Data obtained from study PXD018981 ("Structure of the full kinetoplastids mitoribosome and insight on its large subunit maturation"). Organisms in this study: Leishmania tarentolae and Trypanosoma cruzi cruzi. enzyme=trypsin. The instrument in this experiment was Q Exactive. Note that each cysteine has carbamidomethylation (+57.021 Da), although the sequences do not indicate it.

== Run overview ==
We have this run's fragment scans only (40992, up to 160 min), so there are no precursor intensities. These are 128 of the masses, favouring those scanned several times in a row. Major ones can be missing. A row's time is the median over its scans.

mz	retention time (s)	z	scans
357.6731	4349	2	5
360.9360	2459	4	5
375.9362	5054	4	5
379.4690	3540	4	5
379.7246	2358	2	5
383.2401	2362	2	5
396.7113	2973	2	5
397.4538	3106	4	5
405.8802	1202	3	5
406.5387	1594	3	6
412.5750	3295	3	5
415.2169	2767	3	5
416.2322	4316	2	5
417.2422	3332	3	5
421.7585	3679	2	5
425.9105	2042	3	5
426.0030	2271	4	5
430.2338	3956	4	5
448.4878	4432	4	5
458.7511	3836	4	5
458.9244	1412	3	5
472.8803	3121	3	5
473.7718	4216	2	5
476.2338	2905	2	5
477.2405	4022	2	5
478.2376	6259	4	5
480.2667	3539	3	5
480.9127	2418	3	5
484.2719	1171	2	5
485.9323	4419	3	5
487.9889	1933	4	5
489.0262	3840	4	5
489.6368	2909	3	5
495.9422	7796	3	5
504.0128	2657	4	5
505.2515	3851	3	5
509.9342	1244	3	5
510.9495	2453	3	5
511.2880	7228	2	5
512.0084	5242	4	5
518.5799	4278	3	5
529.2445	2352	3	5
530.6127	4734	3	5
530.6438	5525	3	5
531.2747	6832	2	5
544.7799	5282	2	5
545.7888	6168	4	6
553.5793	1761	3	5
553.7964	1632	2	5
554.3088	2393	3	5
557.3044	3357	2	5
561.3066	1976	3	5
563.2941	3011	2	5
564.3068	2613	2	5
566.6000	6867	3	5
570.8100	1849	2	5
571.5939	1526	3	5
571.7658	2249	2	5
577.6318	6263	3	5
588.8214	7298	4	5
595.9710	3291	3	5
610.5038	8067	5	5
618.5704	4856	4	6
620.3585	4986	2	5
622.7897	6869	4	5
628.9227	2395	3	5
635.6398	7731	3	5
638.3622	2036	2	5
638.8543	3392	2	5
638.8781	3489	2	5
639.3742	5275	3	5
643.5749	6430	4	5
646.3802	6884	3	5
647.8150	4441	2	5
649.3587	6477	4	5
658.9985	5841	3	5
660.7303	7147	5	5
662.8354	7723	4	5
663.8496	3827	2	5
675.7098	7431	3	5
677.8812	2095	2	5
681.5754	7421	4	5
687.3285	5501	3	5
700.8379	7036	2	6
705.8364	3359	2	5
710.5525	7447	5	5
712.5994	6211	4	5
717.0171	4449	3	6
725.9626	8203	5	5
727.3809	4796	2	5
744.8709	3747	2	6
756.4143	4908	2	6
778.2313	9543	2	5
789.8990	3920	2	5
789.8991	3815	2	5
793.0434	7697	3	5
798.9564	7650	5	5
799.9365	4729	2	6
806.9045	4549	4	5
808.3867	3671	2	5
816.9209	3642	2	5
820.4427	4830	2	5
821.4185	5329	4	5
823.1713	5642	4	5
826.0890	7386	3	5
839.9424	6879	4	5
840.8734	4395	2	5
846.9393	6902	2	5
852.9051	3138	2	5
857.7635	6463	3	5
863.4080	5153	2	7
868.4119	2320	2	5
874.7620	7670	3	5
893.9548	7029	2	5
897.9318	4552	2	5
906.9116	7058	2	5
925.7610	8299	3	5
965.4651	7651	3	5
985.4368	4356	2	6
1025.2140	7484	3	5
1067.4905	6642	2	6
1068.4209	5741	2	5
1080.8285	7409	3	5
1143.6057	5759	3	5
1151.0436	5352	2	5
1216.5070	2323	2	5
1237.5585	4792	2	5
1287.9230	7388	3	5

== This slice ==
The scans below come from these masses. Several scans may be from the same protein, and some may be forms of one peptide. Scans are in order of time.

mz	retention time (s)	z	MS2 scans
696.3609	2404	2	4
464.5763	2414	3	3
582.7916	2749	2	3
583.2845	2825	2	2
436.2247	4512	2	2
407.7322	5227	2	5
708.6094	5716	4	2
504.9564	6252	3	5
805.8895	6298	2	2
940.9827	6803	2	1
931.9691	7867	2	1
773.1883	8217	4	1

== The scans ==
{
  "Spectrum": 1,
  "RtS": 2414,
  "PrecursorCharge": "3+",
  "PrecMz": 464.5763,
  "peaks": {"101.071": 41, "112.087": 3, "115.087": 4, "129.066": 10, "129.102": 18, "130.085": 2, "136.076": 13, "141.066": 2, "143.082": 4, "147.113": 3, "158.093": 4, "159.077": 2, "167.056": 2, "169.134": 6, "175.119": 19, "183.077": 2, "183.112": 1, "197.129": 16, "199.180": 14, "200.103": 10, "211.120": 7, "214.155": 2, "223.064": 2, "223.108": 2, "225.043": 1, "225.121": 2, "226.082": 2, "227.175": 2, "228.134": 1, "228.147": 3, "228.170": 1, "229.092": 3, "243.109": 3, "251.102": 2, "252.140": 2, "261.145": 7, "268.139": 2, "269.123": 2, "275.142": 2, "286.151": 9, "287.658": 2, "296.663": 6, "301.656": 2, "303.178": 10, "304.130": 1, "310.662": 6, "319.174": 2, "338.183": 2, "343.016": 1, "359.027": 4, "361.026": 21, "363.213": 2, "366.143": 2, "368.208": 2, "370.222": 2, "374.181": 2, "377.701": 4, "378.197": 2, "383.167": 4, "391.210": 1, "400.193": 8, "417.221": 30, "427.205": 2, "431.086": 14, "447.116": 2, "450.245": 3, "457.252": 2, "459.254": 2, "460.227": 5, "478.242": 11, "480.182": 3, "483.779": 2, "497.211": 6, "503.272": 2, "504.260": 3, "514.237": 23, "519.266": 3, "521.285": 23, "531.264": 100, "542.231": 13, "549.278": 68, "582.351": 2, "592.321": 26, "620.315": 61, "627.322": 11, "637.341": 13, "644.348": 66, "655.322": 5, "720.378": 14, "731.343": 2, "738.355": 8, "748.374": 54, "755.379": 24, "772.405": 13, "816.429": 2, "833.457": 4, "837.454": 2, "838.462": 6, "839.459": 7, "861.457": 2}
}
Matched peaks:
175.119  y1
303.178  y2
417.221  y3
531.264  y4
644.348  y5
772.405  y6
228.147  b2
391.210  b3
478.242  b4
549.278  b5
275.142  b5++
620.315  b6
310.662  b6++
748.374  b7
861.457  b8
158.093  y1-NH3
286.151  y2-NH3
400.193  y3-NH3
514.237  y4-NH3
627.322  y5-NH3
755.379  y6-NH3
378.197  y6-NH3++
211.120  b2-NH3
374.181  b3-NH3
460.227  b4-H2O
301.656  b6-H2O++
731.343  b7-NH3
363.213  a3
450.245  a4
521.285  a5
592.321  a6
720.378  a7
115.087  internal-AA-CO
141.066  internal-SA-H2O
143.082  internal-AA
159.077  internal-SA
200.103  internal-AQ
223.108  internal-YS-CO
228.134  internal-LN
229.092  internal-NN
243.109  internal-NQ
251.102  internal-YS
101.071  immonium Q
112.087  immonium R-NH3
136.076  immonium Y
Likeliest peptide: ARYSAAQLNNQR (confident)
Source protein: Uncharacterized protein (LtaPh_2209500, A0A640KGX4)

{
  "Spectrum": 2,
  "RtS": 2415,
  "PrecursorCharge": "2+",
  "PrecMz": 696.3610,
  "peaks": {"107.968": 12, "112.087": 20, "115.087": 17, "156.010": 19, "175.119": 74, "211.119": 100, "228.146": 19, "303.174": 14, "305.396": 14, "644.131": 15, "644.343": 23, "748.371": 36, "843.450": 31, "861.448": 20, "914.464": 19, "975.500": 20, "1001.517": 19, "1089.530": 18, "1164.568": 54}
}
The same neutral mass as scan 1, at another charge and at about the same time. Recurring here: that scan's b2, b7, b8, y1, y2 and y5.
Matched peaks:
175.119  y1
303.174  y2
644.343  y5
843.450  y7
914.464  y8
1001.517  y9
1164.568  y10
228.146  b2
748.371  b7
861.448  b8
975.500  b9
1089.530  b10
211.119  b2-NH3
112.087  immonium R-NH3
Likeliest peptide: ARYSAAQLNNQR (confident)
Source protein: Uncharacterized protein (LtaPh_2209500, A0A640KGX4)

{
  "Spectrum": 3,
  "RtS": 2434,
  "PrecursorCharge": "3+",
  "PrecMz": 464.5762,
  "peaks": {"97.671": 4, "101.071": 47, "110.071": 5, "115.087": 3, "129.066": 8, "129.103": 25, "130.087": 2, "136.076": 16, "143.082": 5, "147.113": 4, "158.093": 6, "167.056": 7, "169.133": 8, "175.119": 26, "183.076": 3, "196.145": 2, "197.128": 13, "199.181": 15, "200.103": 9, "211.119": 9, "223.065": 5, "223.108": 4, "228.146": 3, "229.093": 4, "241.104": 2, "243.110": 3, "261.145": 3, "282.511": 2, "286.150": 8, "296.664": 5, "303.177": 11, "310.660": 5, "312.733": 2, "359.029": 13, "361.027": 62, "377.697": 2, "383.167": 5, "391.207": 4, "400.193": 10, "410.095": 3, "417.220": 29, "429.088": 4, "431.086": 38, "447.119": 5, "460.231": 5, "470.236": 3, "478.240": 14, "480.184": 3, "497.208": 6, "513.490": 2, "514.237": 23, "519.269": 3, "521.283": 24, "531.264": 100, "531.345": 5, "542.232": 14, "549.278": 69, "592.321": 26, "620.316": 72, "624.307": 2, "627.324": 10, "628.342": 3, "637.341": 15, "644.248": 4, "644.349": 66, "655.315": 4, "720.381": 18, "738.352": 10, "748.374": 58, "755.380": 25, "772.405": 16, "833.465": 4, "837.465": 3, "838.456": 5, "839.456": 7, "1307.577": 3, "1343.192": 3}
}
The same precursor as scan 1 and at about the same time. The peaks in common include that scan's b6++, b7, y1, y2, y3, y4, y5 and y6.
Matched peaks:
175.119  y1
303.177  y2
417.220  y3
531.264  y4
644.349  y5
772.405  y6
228.146  b2
391.207  b3
478.240  b4
549.278  b5
620.316  b6
310.660  b6++
748.374  b7
158.093  y1-NH3
286.150  y2-NH3
400.193  y3-NH3
514.237  y4-NH3
627.324  y5-NH3
755.380  y6-NH3
211.119  b2-NH3
460.231  b4-H2O
521.283  a5
592.321  a6
720.381  a7
115.087  internal-AA-CO
143.082  internal-AA
200.103  internal-AQ
229.093  internal-NN
243.110  internal-NQ
470.236  internal-QLNN
101.071  immonium Q
136.076  immonium Y
Likeliest peptide: ARYSAAQLNNQR (confident)
Source protein: Uncharacterized protein (LtaPh_2209500, A0A640KGX4)

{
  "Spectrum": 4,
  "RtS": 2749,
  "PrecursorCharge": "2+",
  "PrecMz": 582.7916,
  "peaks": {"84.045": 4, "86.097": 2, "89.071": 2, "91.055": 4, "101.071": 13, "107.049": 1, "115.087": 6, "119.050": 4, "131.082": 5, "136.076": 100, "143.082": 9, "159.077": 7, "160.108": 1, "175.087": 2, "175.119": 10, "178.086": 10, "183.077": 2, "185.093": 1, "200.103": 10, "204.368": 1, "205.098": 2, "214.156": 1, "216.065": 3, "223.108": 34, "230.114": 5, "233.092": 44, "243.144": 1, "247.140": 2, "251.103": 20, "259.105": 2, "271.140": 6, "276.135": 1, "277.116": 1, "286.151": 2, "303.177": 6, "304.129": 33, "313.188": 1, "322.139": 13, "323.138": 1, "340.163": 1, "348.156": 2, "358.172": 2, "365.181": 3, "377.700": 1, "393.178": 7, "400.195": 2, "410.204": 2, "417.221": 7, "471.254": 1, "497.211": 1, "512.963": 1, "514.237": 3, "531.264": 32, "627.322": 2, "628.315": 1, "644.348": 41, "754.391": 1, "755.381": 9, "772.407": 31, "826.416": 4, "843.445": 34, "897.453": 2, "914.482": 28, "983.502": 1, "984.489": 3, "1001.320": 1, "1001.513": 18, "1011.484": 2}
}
Against scan 3, the neutral mass is about 227.14 Da lighter. Shared peaks include scan 3's y1, y2, y3, y4, y5 and y6. Moved by the same mass: that scan's b4 to 251.103 (b2 here), b5 to 322.139 (b3 here), b6 to 393.178 (b4 here).
Matched peaks:
175.119  y1
303.177  y2
417.221  y3
531.264  y4
644.348  y5
772.407  y6
843.445  y7
914.482  y8
1001.513  y9
251.103  b2
322.139  b3
393.178  b4
286.151  y2-NH3
400.195  y3-NH3
514.237  y4-NH3
627.322  y5-NH3
755.381  y6-NH3
826.416  y7-NH3
897.453  y8-NH3
983.502  y9-H2O
984.489  y9-NH3
233.092  b2-H2O
304.129  b3-H2O
223.108  a2
365.181  a4
115.087  internal-AA-CO
131.082  internal-SA-CO
143.082  internal-AA
159.077  internal-SA
200.103  internal-AQ
230.114  internal-SAA
271.140  internal-AAQ
313.188  internal-AQL
358.172  internal-SAAQ
84.045  immonium Q-NH3
86.097  immonium L/I
101.071  immonium Q
136.076  immonium Y
Likeliest peptide: YSAAQLNNQR (confident)
Source protein: Uncharacterized protein (LtaPh_2209500, A0A640KGX4)

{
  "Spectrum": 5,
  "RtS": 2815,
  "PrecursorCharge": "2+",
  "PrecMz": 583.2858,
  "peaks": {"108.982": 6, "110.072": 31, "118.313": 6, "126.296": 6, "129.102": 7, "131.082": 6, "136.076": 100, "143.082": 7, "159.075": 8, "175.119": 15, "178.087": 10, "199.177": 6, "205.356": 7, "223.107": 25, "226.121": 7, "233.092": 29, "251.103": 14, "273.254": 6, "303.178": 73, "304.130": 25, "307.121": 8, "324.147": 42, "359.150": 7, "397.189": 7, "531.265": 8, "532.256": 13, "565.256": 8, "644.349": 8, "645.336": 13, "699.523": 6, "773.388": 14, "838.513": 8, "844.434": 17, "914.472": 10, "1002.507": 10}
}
Against scan 4, this peptide measures about 0.99 Da heavier. The peaks in common include scan 4's b2, y1 and y2. Moved by the same mass: that scan's y4 to 532.256, y5 to 645.336, y6 to 773.388, y7 to 844.434, y9 to 1002.507.
Matched peaks:
175.119  y1
303.178  y2
532.256  y4
645.336  y5
773.388  y6
844.434  y7
1002.507  y9
251.103  b2
233.092  b2-H2O
304.130  b3-H2O
223.107  a2
143.082  internal-AA
136.076  immonium Y
Likeliest peptide: YSAAQLNN(+0.98)QR (probable)
Source protein: Uncharacterized protein (LtaPh_2209500, A0A640KGX4)

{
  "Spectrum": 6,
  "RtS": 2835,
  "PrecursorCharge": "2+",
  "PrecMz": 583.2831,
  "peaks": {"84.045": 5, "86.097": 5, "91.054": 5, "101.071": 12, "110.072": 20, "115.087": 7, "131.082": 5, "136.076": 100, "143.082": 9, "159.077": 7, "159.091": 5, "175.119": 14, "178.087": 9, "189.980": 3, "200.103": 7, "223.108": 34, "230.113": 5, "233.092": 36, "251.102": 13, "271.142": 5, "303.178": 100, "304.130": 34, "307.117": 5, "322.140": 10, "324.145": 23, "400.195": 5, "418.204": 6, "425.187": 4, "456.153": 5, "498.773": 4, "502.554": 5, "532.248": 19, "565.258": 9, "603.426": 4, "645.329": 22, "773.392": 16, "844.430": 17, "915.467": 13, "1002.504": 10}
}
Same precursor as scan 5 and at about the same time. The peaks in common include scan 5's b2, y1, y2, y4, y5, y6, y7 and y9.
Matched peaks:
175.119  y1
303.178  y2
418.204  y3
532.248  y4
645.329  y5
773.392  y6
844.430  y7
915.467  y8
1002.504  y9
251.102  b2
322.140  b3
400.195  y3-H2O
233.092  b2-H2O
304.130  b3-H2O
223.108  a2
115.087  internal-AA-CO
131.082  internal-SA-CO
143.082  internal-AA
159.077  internal-SA
200.103  internal-AQ
230.113  internal-SAA
271.142  internal-AAQ
84.045  immonium Q-NH3
86.097  immonium L/I
101.071  immonium Q
136.076  immonium Y
Likeliest peptide: YSAAQLNN(+0.98)QR (probable)
Source protein: Uncharacterized protein (LtaPh_2209500, A0A640KGX4)

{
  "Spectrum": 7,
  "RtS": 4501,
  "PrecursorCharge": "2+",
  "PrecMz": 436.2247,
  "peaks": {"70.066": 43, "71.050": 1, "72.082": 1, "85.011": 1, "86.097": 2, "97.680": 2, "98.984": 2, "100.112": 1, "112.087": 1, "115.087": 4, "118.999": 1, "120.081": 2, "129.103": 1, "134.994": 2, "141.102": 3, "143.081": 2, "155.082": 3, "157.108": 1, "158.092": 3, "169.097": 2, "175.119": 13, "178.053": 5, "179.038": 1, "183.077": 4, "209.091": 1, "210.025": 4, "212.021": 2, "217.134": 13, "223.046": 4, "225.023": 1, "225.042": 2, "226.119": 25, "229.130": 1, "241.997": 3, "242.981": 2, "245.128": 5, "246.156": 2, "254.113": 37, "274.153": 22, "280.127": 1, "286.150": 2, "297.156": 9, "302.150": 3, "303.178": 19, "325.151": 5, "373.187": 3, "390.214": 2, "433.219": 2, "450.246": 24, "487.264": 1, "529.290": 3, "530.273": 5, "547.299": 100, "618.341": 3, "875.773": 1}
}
Matched peaks:
175.119  y1
246.156  y2
303.178  y3
450.246  y4
547.299  y5
274.153  y5++
618.341  y6
183.077  b2
254.113  b3
325.151  b4
157.108  y1-H2O
158.092  y1-NH3
229.130  y2-NH3
286.150  y3-NH3
433.219  y4-NH3
530.273  y5-NH3
155.082  a2
226.119  a3
297.156  a4
115.087  internal-AA-CO
141.102  internal-AP-CO
143.081  internal-AA
169.097  internal-AP
217.134  internal-PF-CO
245.128  internal-PF
302.150  internal-PFG
373.187  internal-APFG
70.066  immonium P
112.087  immonium R-NH3
120.081  immonium F
Likeliest peptide: (-17.03)-QAAAPFGAR (confident)
Source protein: Uncharacterized protein (LtaPh_2209500, A0A640KGX4)

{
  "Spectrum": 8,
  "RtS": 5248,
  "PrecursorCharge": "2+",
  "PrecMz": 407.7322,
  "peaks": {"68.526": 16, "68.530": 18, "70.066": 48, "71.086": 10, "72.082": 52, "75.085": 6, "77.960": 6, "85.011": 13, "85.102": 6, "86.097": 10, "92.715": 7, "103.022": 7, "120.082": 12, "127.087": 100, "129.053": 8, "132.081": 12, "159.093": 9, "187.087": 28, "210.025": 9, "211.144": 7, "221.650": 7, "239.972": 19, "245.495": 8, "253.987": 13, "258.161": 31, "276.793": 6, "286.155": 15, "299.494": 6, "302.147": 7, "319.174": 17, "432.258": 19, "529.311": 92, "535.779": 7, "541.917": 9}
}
Matched peaks:
319.174  y3
432.258  y4
529.311  y5
286.155  b2
302.147  y3-NH3
258.161  a2
211.144  internal-PL
70.066  immonium P
72.082  immonium V
86.097  immonium L/I
159.093  immonium W
Likeliest peptide: VWPLGSR (probable)
Source protein: Uncharacterized protein (LtaPh_2209500, A0A640KGX4)

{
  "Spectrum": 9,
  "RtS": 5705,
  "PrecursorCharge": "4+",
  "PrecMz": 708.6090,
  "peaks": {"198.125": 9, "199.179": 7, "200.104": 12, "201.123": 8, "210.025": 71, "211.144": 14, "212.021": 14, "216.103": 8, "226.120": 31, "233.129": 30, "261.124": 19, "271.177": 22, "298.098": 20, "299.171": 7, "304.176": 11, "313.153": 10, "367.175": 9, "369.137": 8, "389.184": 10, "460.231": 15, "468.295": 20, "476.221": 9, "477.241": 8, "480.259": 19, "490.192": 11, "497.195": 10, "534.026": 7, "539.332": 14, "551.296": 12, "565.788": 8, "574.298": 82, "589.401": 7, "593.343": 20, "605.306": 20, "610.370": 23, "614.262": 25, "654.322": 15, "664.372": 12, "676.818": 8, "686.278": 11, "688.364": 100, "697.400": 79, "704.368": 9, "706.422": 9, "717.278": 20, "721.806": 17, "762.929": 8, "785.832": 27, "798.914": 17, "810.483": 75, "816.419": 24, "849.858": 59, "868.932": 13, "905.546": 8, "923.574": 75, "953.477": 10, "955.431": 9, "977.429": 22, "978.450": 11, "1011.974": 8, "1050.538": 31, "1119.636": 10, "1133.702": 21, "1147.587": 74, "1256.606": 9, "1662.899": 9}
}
Matched peaks:
468.295  y4
539.332  y5
610.370  y6
697.400  y7
810.483  y8
923.574  y9
1133.702  y11
298.098  b2
369.137  b3
497.195  b4
717.278  b6
686.278  b12++
721.806  b13++
785.832  b14++
849.858  b15++
201.123  y2-NH3
593.343  y6-NH3
905.546  y9-H2O
367.175  internal-SAAH
Likeliest peptide: HCAQYGVEM(+15.99)AHAAQQPLLLSAAHLAK (confident)
Source protein: Uncharacterized protein (LtaPh_2209500, A0A640KGX4)
Probable second peptide in the scan: YPQSWDTVPPHQPSRSEI (3+), giving b2 261.124, b3 389.184, y6 688.364, y7 816.419, y8 953.477, y9 1050.538, y10 1147.587

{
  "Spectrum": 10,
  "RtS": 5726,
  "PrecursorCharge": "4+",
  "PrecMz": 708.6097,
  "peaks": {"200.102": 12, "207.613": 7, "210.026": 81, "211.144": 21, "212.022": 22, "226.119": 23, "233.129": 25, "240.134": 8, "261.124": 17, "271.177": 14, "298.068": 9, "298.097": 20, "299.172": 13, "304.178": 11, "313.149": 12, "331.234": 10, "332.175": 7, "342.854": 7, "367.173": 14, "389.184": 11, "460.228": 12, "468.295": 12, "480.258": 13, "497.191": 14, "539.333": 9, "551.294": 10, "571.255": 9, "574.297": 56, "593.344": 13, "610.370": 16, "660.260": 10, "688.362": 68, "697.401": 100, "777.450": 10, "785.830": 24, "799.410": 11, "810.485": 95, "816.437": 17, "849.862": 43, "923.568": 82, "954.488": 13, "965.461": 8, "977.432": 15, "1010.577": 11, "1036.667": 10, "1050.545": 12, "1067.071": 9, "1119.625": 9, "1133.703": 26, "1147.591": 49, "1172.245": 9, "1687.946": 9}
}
The same precursor as scan 9 and at about the same time. The peaks in common include scan 9's b15++, y4, y5, y6, y7, y8, y9 and y11.
Matched peaks:
331.234  y3
468.295  y4
539.333  y5
610.370  y6
697.401  y7
810.485  y8
923.568  y9
1036.667  y10
1133.703  y11
298.097  b2
497.191  b4
660.260  b5
785.830  b14++
849.862  b15++
593.344  y6-NH3
200.102  internal-AQ
211.144  internal-PL
226.119  internal-QP
367.173  internal-SAAH
Likeliest peptide: HCAQYGVEM(+15.99)AHAAQQPLLLSAAHLAK (confident)
Source protein: Uncharacterized protein (LtaPh_2209500, A0A640KGX4)

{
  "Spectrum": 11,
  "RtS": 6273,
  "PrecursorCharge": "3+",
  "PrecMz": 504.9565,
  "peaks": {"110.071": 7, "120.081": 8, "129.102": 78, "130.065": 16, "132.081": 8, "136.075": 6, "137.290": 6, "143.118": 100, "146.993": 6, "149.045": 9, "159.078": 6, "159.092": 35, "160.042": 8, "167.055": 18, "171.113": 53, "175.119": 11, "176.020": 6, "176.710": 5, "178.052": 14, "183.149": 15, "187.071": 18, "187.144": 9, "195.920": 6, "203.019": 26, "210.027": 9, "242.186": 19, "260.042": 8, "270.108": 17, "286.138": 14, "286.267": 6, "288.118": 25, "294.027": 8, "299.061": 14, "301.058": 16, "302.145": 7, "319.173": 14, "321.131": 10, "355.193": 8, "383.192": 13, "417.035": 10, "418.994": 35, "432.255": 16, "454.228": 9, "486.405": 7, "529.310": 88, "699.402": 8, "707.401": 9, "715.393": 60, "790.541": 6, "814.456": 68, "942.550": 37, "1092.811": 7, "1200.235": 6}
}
Relative to scan 8, the neutral mass is about 698.40 Da heavier. Recurring here: that scan's y3, y4 and y5.
Matched peaks:
175.119  y1
319.173  y3
432.255  y4
529.310  y5
715.393  y6
814.456  y7
942.550  y8
707.401  y13++
171.113  b2
286.138  b3
699.402  b7
302.145  y3-NH3
143.118  a2
159.078  internal-AD-CO
187.071  internal-AD
242.186  internal-LK
270.108  internal-DAT-H2O
288.118  internal-DAT
159.092  immonium W
Likeliest peptide: VADATLKVWPLGSR (confident)
Source protein: Uncharacterized protein (LtaPh_2209500, A0A640KGX4)

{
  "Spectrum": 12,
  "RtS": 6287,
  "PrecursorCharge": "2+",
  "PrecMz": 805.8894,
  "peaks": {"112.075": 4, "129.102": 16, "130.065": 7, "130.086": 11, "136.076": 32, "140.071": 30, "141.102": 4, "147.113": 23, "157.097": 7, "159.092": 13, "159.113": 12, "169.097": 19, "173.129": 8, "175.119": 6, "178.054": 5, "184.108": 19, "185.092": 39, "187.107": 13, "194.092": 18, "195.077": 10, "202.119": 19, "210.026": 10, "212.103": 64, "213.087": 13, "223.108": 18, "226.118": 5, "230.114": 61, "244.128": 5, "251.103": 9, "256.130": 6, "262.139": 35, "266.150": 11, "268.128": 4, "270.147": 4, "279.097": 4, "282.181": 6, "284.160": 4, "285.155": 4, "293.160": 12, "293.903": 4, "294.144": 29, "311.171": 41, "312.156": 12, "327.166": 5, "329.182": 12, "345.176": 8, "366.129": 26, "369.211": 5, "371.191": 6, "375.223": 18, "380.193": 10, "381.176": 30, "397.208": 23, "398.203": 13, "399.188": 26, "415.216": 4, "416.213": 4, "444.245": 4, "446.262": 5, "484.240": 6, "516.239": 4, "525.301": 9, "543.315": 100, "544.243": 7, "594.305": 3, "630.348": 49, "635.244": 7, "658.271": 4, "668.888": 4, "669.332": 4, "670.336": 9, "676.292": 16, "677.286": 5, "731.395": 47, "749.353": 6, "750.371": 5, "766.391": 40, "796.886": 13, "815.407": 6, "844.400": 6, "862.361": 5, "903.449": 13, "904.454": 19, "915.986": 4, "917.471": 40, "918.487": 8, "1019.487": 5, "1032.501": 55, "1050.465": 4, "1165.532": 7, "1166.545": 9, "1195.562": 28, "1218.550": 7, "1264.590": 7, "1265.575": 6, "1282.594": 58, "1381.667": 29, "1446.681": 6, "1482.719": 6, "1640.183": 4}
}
Matched peaks:
147.113  y1
262.139  y2
375.223  y3
446.262  y4
543.315  y5
630.348  y6
731.395  y7
917.471  y8
1032.501  y9
1195.562  y10
1282.594  y11
1381.667  y12
1482.719  y13
230.114  b2
329.182  b3
416.213  b4
1165.532  b10
129.102  y1-H2O
130.086  y1-NH3
244.128  y2-H2O
525.301  y5-H2O
1264.590  y11-H2O
1265.575  y11-NH3
212.103  b2-H2O
213.087  b2-NH3
311.171  b3-H2O
312.156  b3-NH3
398.203  b4-H2O
399.188  b4-NH3
676.292  b6-H2O
677.286  b6-NH3
1050.465  b9-H2O
1218.550  b11-H2O
202.119  a2
796.886  precursor-H2O++
141.102  internal-PA-CO
157.097  internal-SP-CO
159.113  internal-VS-CO
169.097  internal-PA
185.092  internal-SP
187.107  internal-VS
223.108  internal-SY-CO
251.103  internal-SY
256.130  internal-SPA
279.097  internal-YD
282.181  internal-PAL
366.129  internal-SYD
369.211  internal-SPAL
397.208  internal-PALD
136.076  immonium Y
159.092  immonium W
1166.545  b10 13C
Likeliest peptide: QTVSYDWTSPALDK (confident)
Source protein: Uncharacterized protein (LtaPh_2209500, A0A640KGX4)

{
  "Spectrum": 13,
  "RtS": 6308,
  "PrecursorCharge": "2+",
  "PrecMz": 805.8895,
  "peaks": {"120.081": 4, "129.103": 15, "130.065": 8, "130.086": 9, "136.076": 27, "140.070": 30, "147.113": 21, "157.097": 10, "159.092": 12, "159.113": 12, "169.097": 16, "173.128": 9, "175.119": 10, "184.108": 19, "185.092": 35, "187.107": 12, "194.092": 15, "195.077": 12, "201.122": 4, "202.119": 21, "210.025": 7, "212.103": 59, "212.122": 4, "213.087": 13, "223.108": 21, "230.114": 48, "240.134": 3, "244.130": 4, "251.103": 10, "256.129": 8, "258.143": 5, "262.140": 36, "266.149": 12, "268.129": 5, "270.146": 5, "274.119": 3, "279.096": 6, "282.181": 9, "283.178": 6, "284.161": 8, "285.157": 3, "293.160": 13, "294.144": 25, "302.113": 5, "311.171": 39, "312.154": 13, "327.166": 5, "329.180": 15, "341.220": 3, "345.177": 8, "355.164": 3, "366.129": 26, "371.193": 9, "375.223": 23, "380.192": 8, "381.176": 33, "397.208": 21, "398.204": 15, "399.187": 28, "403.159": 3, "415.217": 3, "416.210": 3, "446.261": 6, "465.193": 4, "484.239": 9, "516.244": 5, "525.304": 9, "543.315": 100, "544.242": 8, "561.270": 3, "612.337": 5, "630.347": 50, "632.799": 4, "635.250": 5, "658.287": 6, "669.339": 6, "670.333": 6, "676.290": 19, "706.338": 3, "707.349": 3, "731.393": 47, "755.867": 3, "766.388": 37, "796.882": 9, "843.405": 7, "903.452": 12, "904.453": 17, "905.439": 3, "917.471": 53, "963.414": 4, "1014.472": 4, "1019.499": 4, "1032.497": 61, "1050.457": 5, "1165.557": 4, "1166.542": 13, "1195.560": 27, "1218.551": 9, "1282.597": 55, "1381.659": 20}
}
The same precursor as scan 12 and at about the same time. Shared peaks include that scan's y5, y6, y7, y8, y9, y10, y11 and y12.
Matched peaks:
147.113  y1
262.140  y2
375.223  y3
446.261  y4
543.315  y5
630.347  y6
731.393  y7
917.471  y8
1032.497  y9
1195.560  y10
1282.597  y11
1381.659  y12
230.114  b2
329.180  b3
416.210  b4
129.103  y1-H2O
130.086  y1-NH3
244.130  y2-H2O
525.304  y5-H2O
612.337  y6-H2O
632.799  y11-H2O++
212.103  b2-H2O
213.087  b2-NH3
311.171  b3-H2O
312.154  b3-NH3
398.204  b4-H2O
399.187  b4-NH3
561.270  b5-H2O
676.290  b6-H2O
963.414  b8-H2O
1050.457  b9-H2O
1218.551  b11-H2O
202.119  a2
796.882  precursor-H2O++
157.097  internal-SP-CO
159.113  internal-VS-CO
169.097  internal-PA
173.128  internal-TV-CO
185.092  internal-SP
187.107  internal-VS
201.122  internal-TV
223.108  internal-SY-CO
251.103  internal-SY
256.129  internal-SPA
274.119  internal-DW-CO
279.096  internal-YD
282.181  internal-PAL
302.113  internal-DW
366.129  internal-SYD
397.208  internal-PALD
403.159  internal-DWT
136.076  immonium Y
159.092  immonium W
Likeliest peptide: QTVSYDWTSPALDK (confident)
Source protein: Uncharacterized protein (LtaPh_2209500, A0A640KGX4)

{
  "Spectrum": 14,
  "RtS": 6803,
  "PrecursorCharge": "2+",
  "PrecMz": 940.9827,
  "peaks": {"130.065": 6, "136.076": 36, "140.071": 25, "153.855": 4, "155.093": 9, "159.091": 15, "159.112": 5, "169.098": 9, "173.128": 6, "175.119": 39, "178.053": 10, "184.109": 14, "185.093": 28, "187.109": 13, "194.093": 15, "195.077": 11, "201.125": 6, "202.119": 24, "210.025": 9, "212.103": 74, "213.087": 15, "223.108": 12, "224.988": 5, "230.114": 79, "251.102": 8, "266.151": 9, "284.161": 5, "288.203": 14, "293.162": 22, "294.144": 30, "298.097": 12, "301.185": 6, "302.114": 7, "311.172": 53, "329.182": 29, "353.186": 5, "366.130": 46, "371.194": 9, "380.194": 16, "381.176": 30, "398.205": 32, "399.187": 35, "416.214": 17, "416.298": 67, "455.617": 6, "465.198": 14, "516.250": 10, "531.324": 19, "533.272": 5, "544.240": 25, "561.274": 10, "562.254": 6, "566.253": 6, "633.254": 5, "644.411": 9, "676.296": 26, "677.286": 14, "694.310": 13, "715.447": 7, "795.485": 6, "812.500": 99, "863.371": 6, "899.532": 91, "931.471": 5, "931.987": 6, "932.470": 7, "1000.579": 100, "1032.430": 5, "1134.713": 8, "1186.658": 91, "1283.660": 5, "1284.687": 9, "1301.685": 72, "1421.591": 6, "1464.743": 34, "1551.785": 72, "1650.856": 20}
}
Matched peaks:
175.119  y1
288.203  y2
416.298  y3
531.324  y4
644.411  y5
715.447  y6
812.500  y7
899.532  y8
1000.579  y9
1186.658  y10
1301.685  y11
1464.743  y12
1551.785  y13
1650.856  y14
230.114  b2
329.182  b3
416.214  b4
694.310  b6
212.103  b2-H2O
213.087  b2-NH3
311.172  b3-H2O
398.205  b4-H2O
399.187  b4-NH3
562.254  b5-NH3
676.296  b6-H2O
677.286  b6-NH3
202.119  a2
301.185  a3
931.471  precursor-H2O++
159.112  internal-VS-CO
169.098  internal-PA
173.128  internal-TV-CO
185.093  internal-SP
187.109  internal-VS
201.125  internal-TV
223.108  internal-SY-CO
251.102  internal-SY
302.114  internal-DW
366.130  internal-SYD
465.198  internal-VSYD
136.076  immonium Y
159.091  immonium W
Likeliest peptide: QTVSYDWTSPALDKLR at M+1 (confident)
Source protein: Uncharacterized protein (LtaPh_2209500, A0A640KGX4)

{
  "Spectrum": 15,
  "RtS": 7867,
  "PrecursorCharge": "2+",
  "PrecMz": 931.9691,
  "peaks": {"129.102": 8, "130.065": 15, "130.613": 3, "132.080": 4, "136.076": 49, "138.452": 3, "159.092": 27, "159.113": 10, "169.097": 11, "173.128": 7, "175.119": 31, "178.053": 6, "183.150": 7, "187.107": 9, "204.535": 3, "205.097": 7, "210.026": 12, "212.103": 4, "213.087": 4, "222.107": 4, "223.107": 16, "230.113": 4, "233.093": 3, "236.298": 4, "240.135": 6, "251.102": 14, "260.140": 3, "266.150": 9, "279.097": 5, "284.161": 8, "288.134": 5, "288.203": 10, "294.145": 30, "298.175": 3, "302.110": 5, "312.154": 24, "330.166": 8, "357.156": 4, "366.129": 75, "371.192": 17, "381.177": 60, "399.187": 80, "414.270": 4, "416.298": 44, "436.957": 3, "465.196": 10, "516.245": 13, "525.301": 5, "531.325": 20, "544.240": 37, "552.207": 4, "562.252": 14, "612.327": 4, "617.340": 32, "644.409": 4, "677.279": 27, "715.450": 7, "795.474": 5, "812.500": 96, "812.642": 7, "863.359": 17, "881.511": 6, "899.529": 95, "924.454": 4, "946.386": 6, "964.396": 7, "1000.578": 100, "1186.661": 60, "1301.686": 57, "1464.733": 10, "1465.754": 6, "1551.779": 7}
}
Matched peaks:
175.119  y1
288.203  y2
416.298  y3
531.325  y4
644.409  y5
715.450  y6
812.500  y7
899.529  y8
1000.578  y9
1186.661  y10
1301.686  y11
1551.779  y13
213.087  b2
312.154  b3
399.187  b4
562.252  b5
677.279  b6
863.359  b7
964.396  b8
795.474  y7-NH3
294.145  b3-H2O
381.177  b4-H2O
544.240  b5-H2O
946.386  b8-H2O
284.161  a3
371.192  a4
159.113  internal-VS-CO
169.097  internal-PA
187.107  internal-VS
223.107  internal-SY-CO
233.093  internal-SY-H2O
251.102  internal-SY
260.140  internal-WT-CO
279.097  internal-YD
288.134  internal-WT
366.129  internal-SYD
465.196  internal-VSYD
525.301  internal-PALDK
552.207  internal-SYDW
136.076  immonium Y
159.092  immonium W
Likeliest peptide: (-17.03)-QTVSYDWTSPALDKLR (confident)
Source protein: Uncharacterized protein (LtaPh_2209500, A0A640KGX4)

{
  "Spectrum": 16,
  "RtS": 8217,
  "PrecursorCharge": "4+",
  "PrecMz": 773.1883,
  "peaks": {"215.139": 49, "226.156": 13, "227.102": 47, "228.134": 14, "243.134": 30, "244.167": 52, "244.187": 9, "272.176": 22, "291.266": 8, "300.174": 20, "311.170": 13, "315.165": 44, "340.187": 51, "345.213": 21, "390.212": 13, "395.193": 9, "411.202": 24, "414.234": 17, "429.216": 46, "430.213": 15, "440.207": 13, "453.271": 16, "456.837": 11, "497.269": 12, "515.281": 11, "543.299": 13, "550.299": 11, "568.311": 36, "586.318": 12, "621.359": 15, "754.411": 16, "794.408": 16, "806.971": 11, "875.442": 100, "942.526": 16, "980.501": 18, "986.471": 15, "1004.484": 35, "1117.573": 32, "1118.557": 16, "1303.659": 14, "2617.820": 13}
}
Matched peaks:
244.167  y2
345.213  y3
942.526  y17++
315.165  b3
414.234  b4
515.281  b5
586.318  b6
754.411  b8
980.501  b10
226.156  y2-H2O
497.269  b5-H2O
568.311  b6-H2O
228.134  internal-VGA
340.187  internal-PEL
395.193  internal-PAPE
453.271  internal-PELL
621.359  internal-PAPELL
Likeliest peptide: SVQVTAPAPELLPVGADLFAILREEKTPK (probable)
Source protein: Uncharacterized protein (LtaPh_2209500, A0A640KGX4)
Probable second peptide in the scan: EIWLEPTWTWGK (2+), giving b2 243.134, y3 390.212, y7 875.442, y8 1004.484, y9 1117.573

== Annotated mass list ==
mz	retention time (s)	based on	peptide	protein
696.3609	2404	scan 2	ARYSAAQLNNQR	Uncharacterized protein (A0A640KGX4)
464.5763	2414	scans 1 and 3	ARYSAAQLNNQR	Uncharacterized protein (A0A640KGX4)
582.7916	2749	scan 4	YSAAQLNNQR	Uncharacterized protein (A0A640KGX4)
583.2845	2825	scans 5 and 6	YSAAQLNN(+0.98)QR	Uncharacterized protein (A0A640KGX4)
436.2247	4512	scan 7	(-17.03)-QAAAPFGAR	Uncharacterized protein (A0A640KGX4)
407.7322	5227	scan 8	VWPLGSR	Uncharacterized protein (A0A640KGX4)
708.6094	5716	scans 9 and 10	HCAQYGVEM(+15.99)AHAAQQPLLLSAAHLAK	Uncharacterized protein (A0A640KGX4)
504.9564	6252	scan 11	VADATLKVWPLGSR	Uncharacterized protein (A0A640KGX4)
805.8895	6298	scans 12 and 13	QTVSYDWTSPALDK	Uncharacterized protein (A0A640KGX4)
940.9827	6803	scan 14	QTVSYDWTSPALDKLR at M+1	Uncharacterized protein (A0A640KGX4)
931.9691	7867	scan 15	(-17.03)-QTVSYDWTSPALDKLR	Uncharacterized protein (A0A640KGX4)
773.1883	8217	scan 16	SVQVTAPAPELLPVGADLFAILREEKTPK	Uncharacterized protein (A0A640KGX4)

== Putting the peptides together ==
- Scans 1, 2, 3, 4, 5, 6, 7, 8, 9, 10, 11, 12, 13, 14, 15 and 16: 9 peptides of Uncharacterized protein (LtaPh_2209500, A0A640KGX4). These scans cover residues 545-570, 581-589, 592-603, 610-638 and 641-670 of its 1214 residues.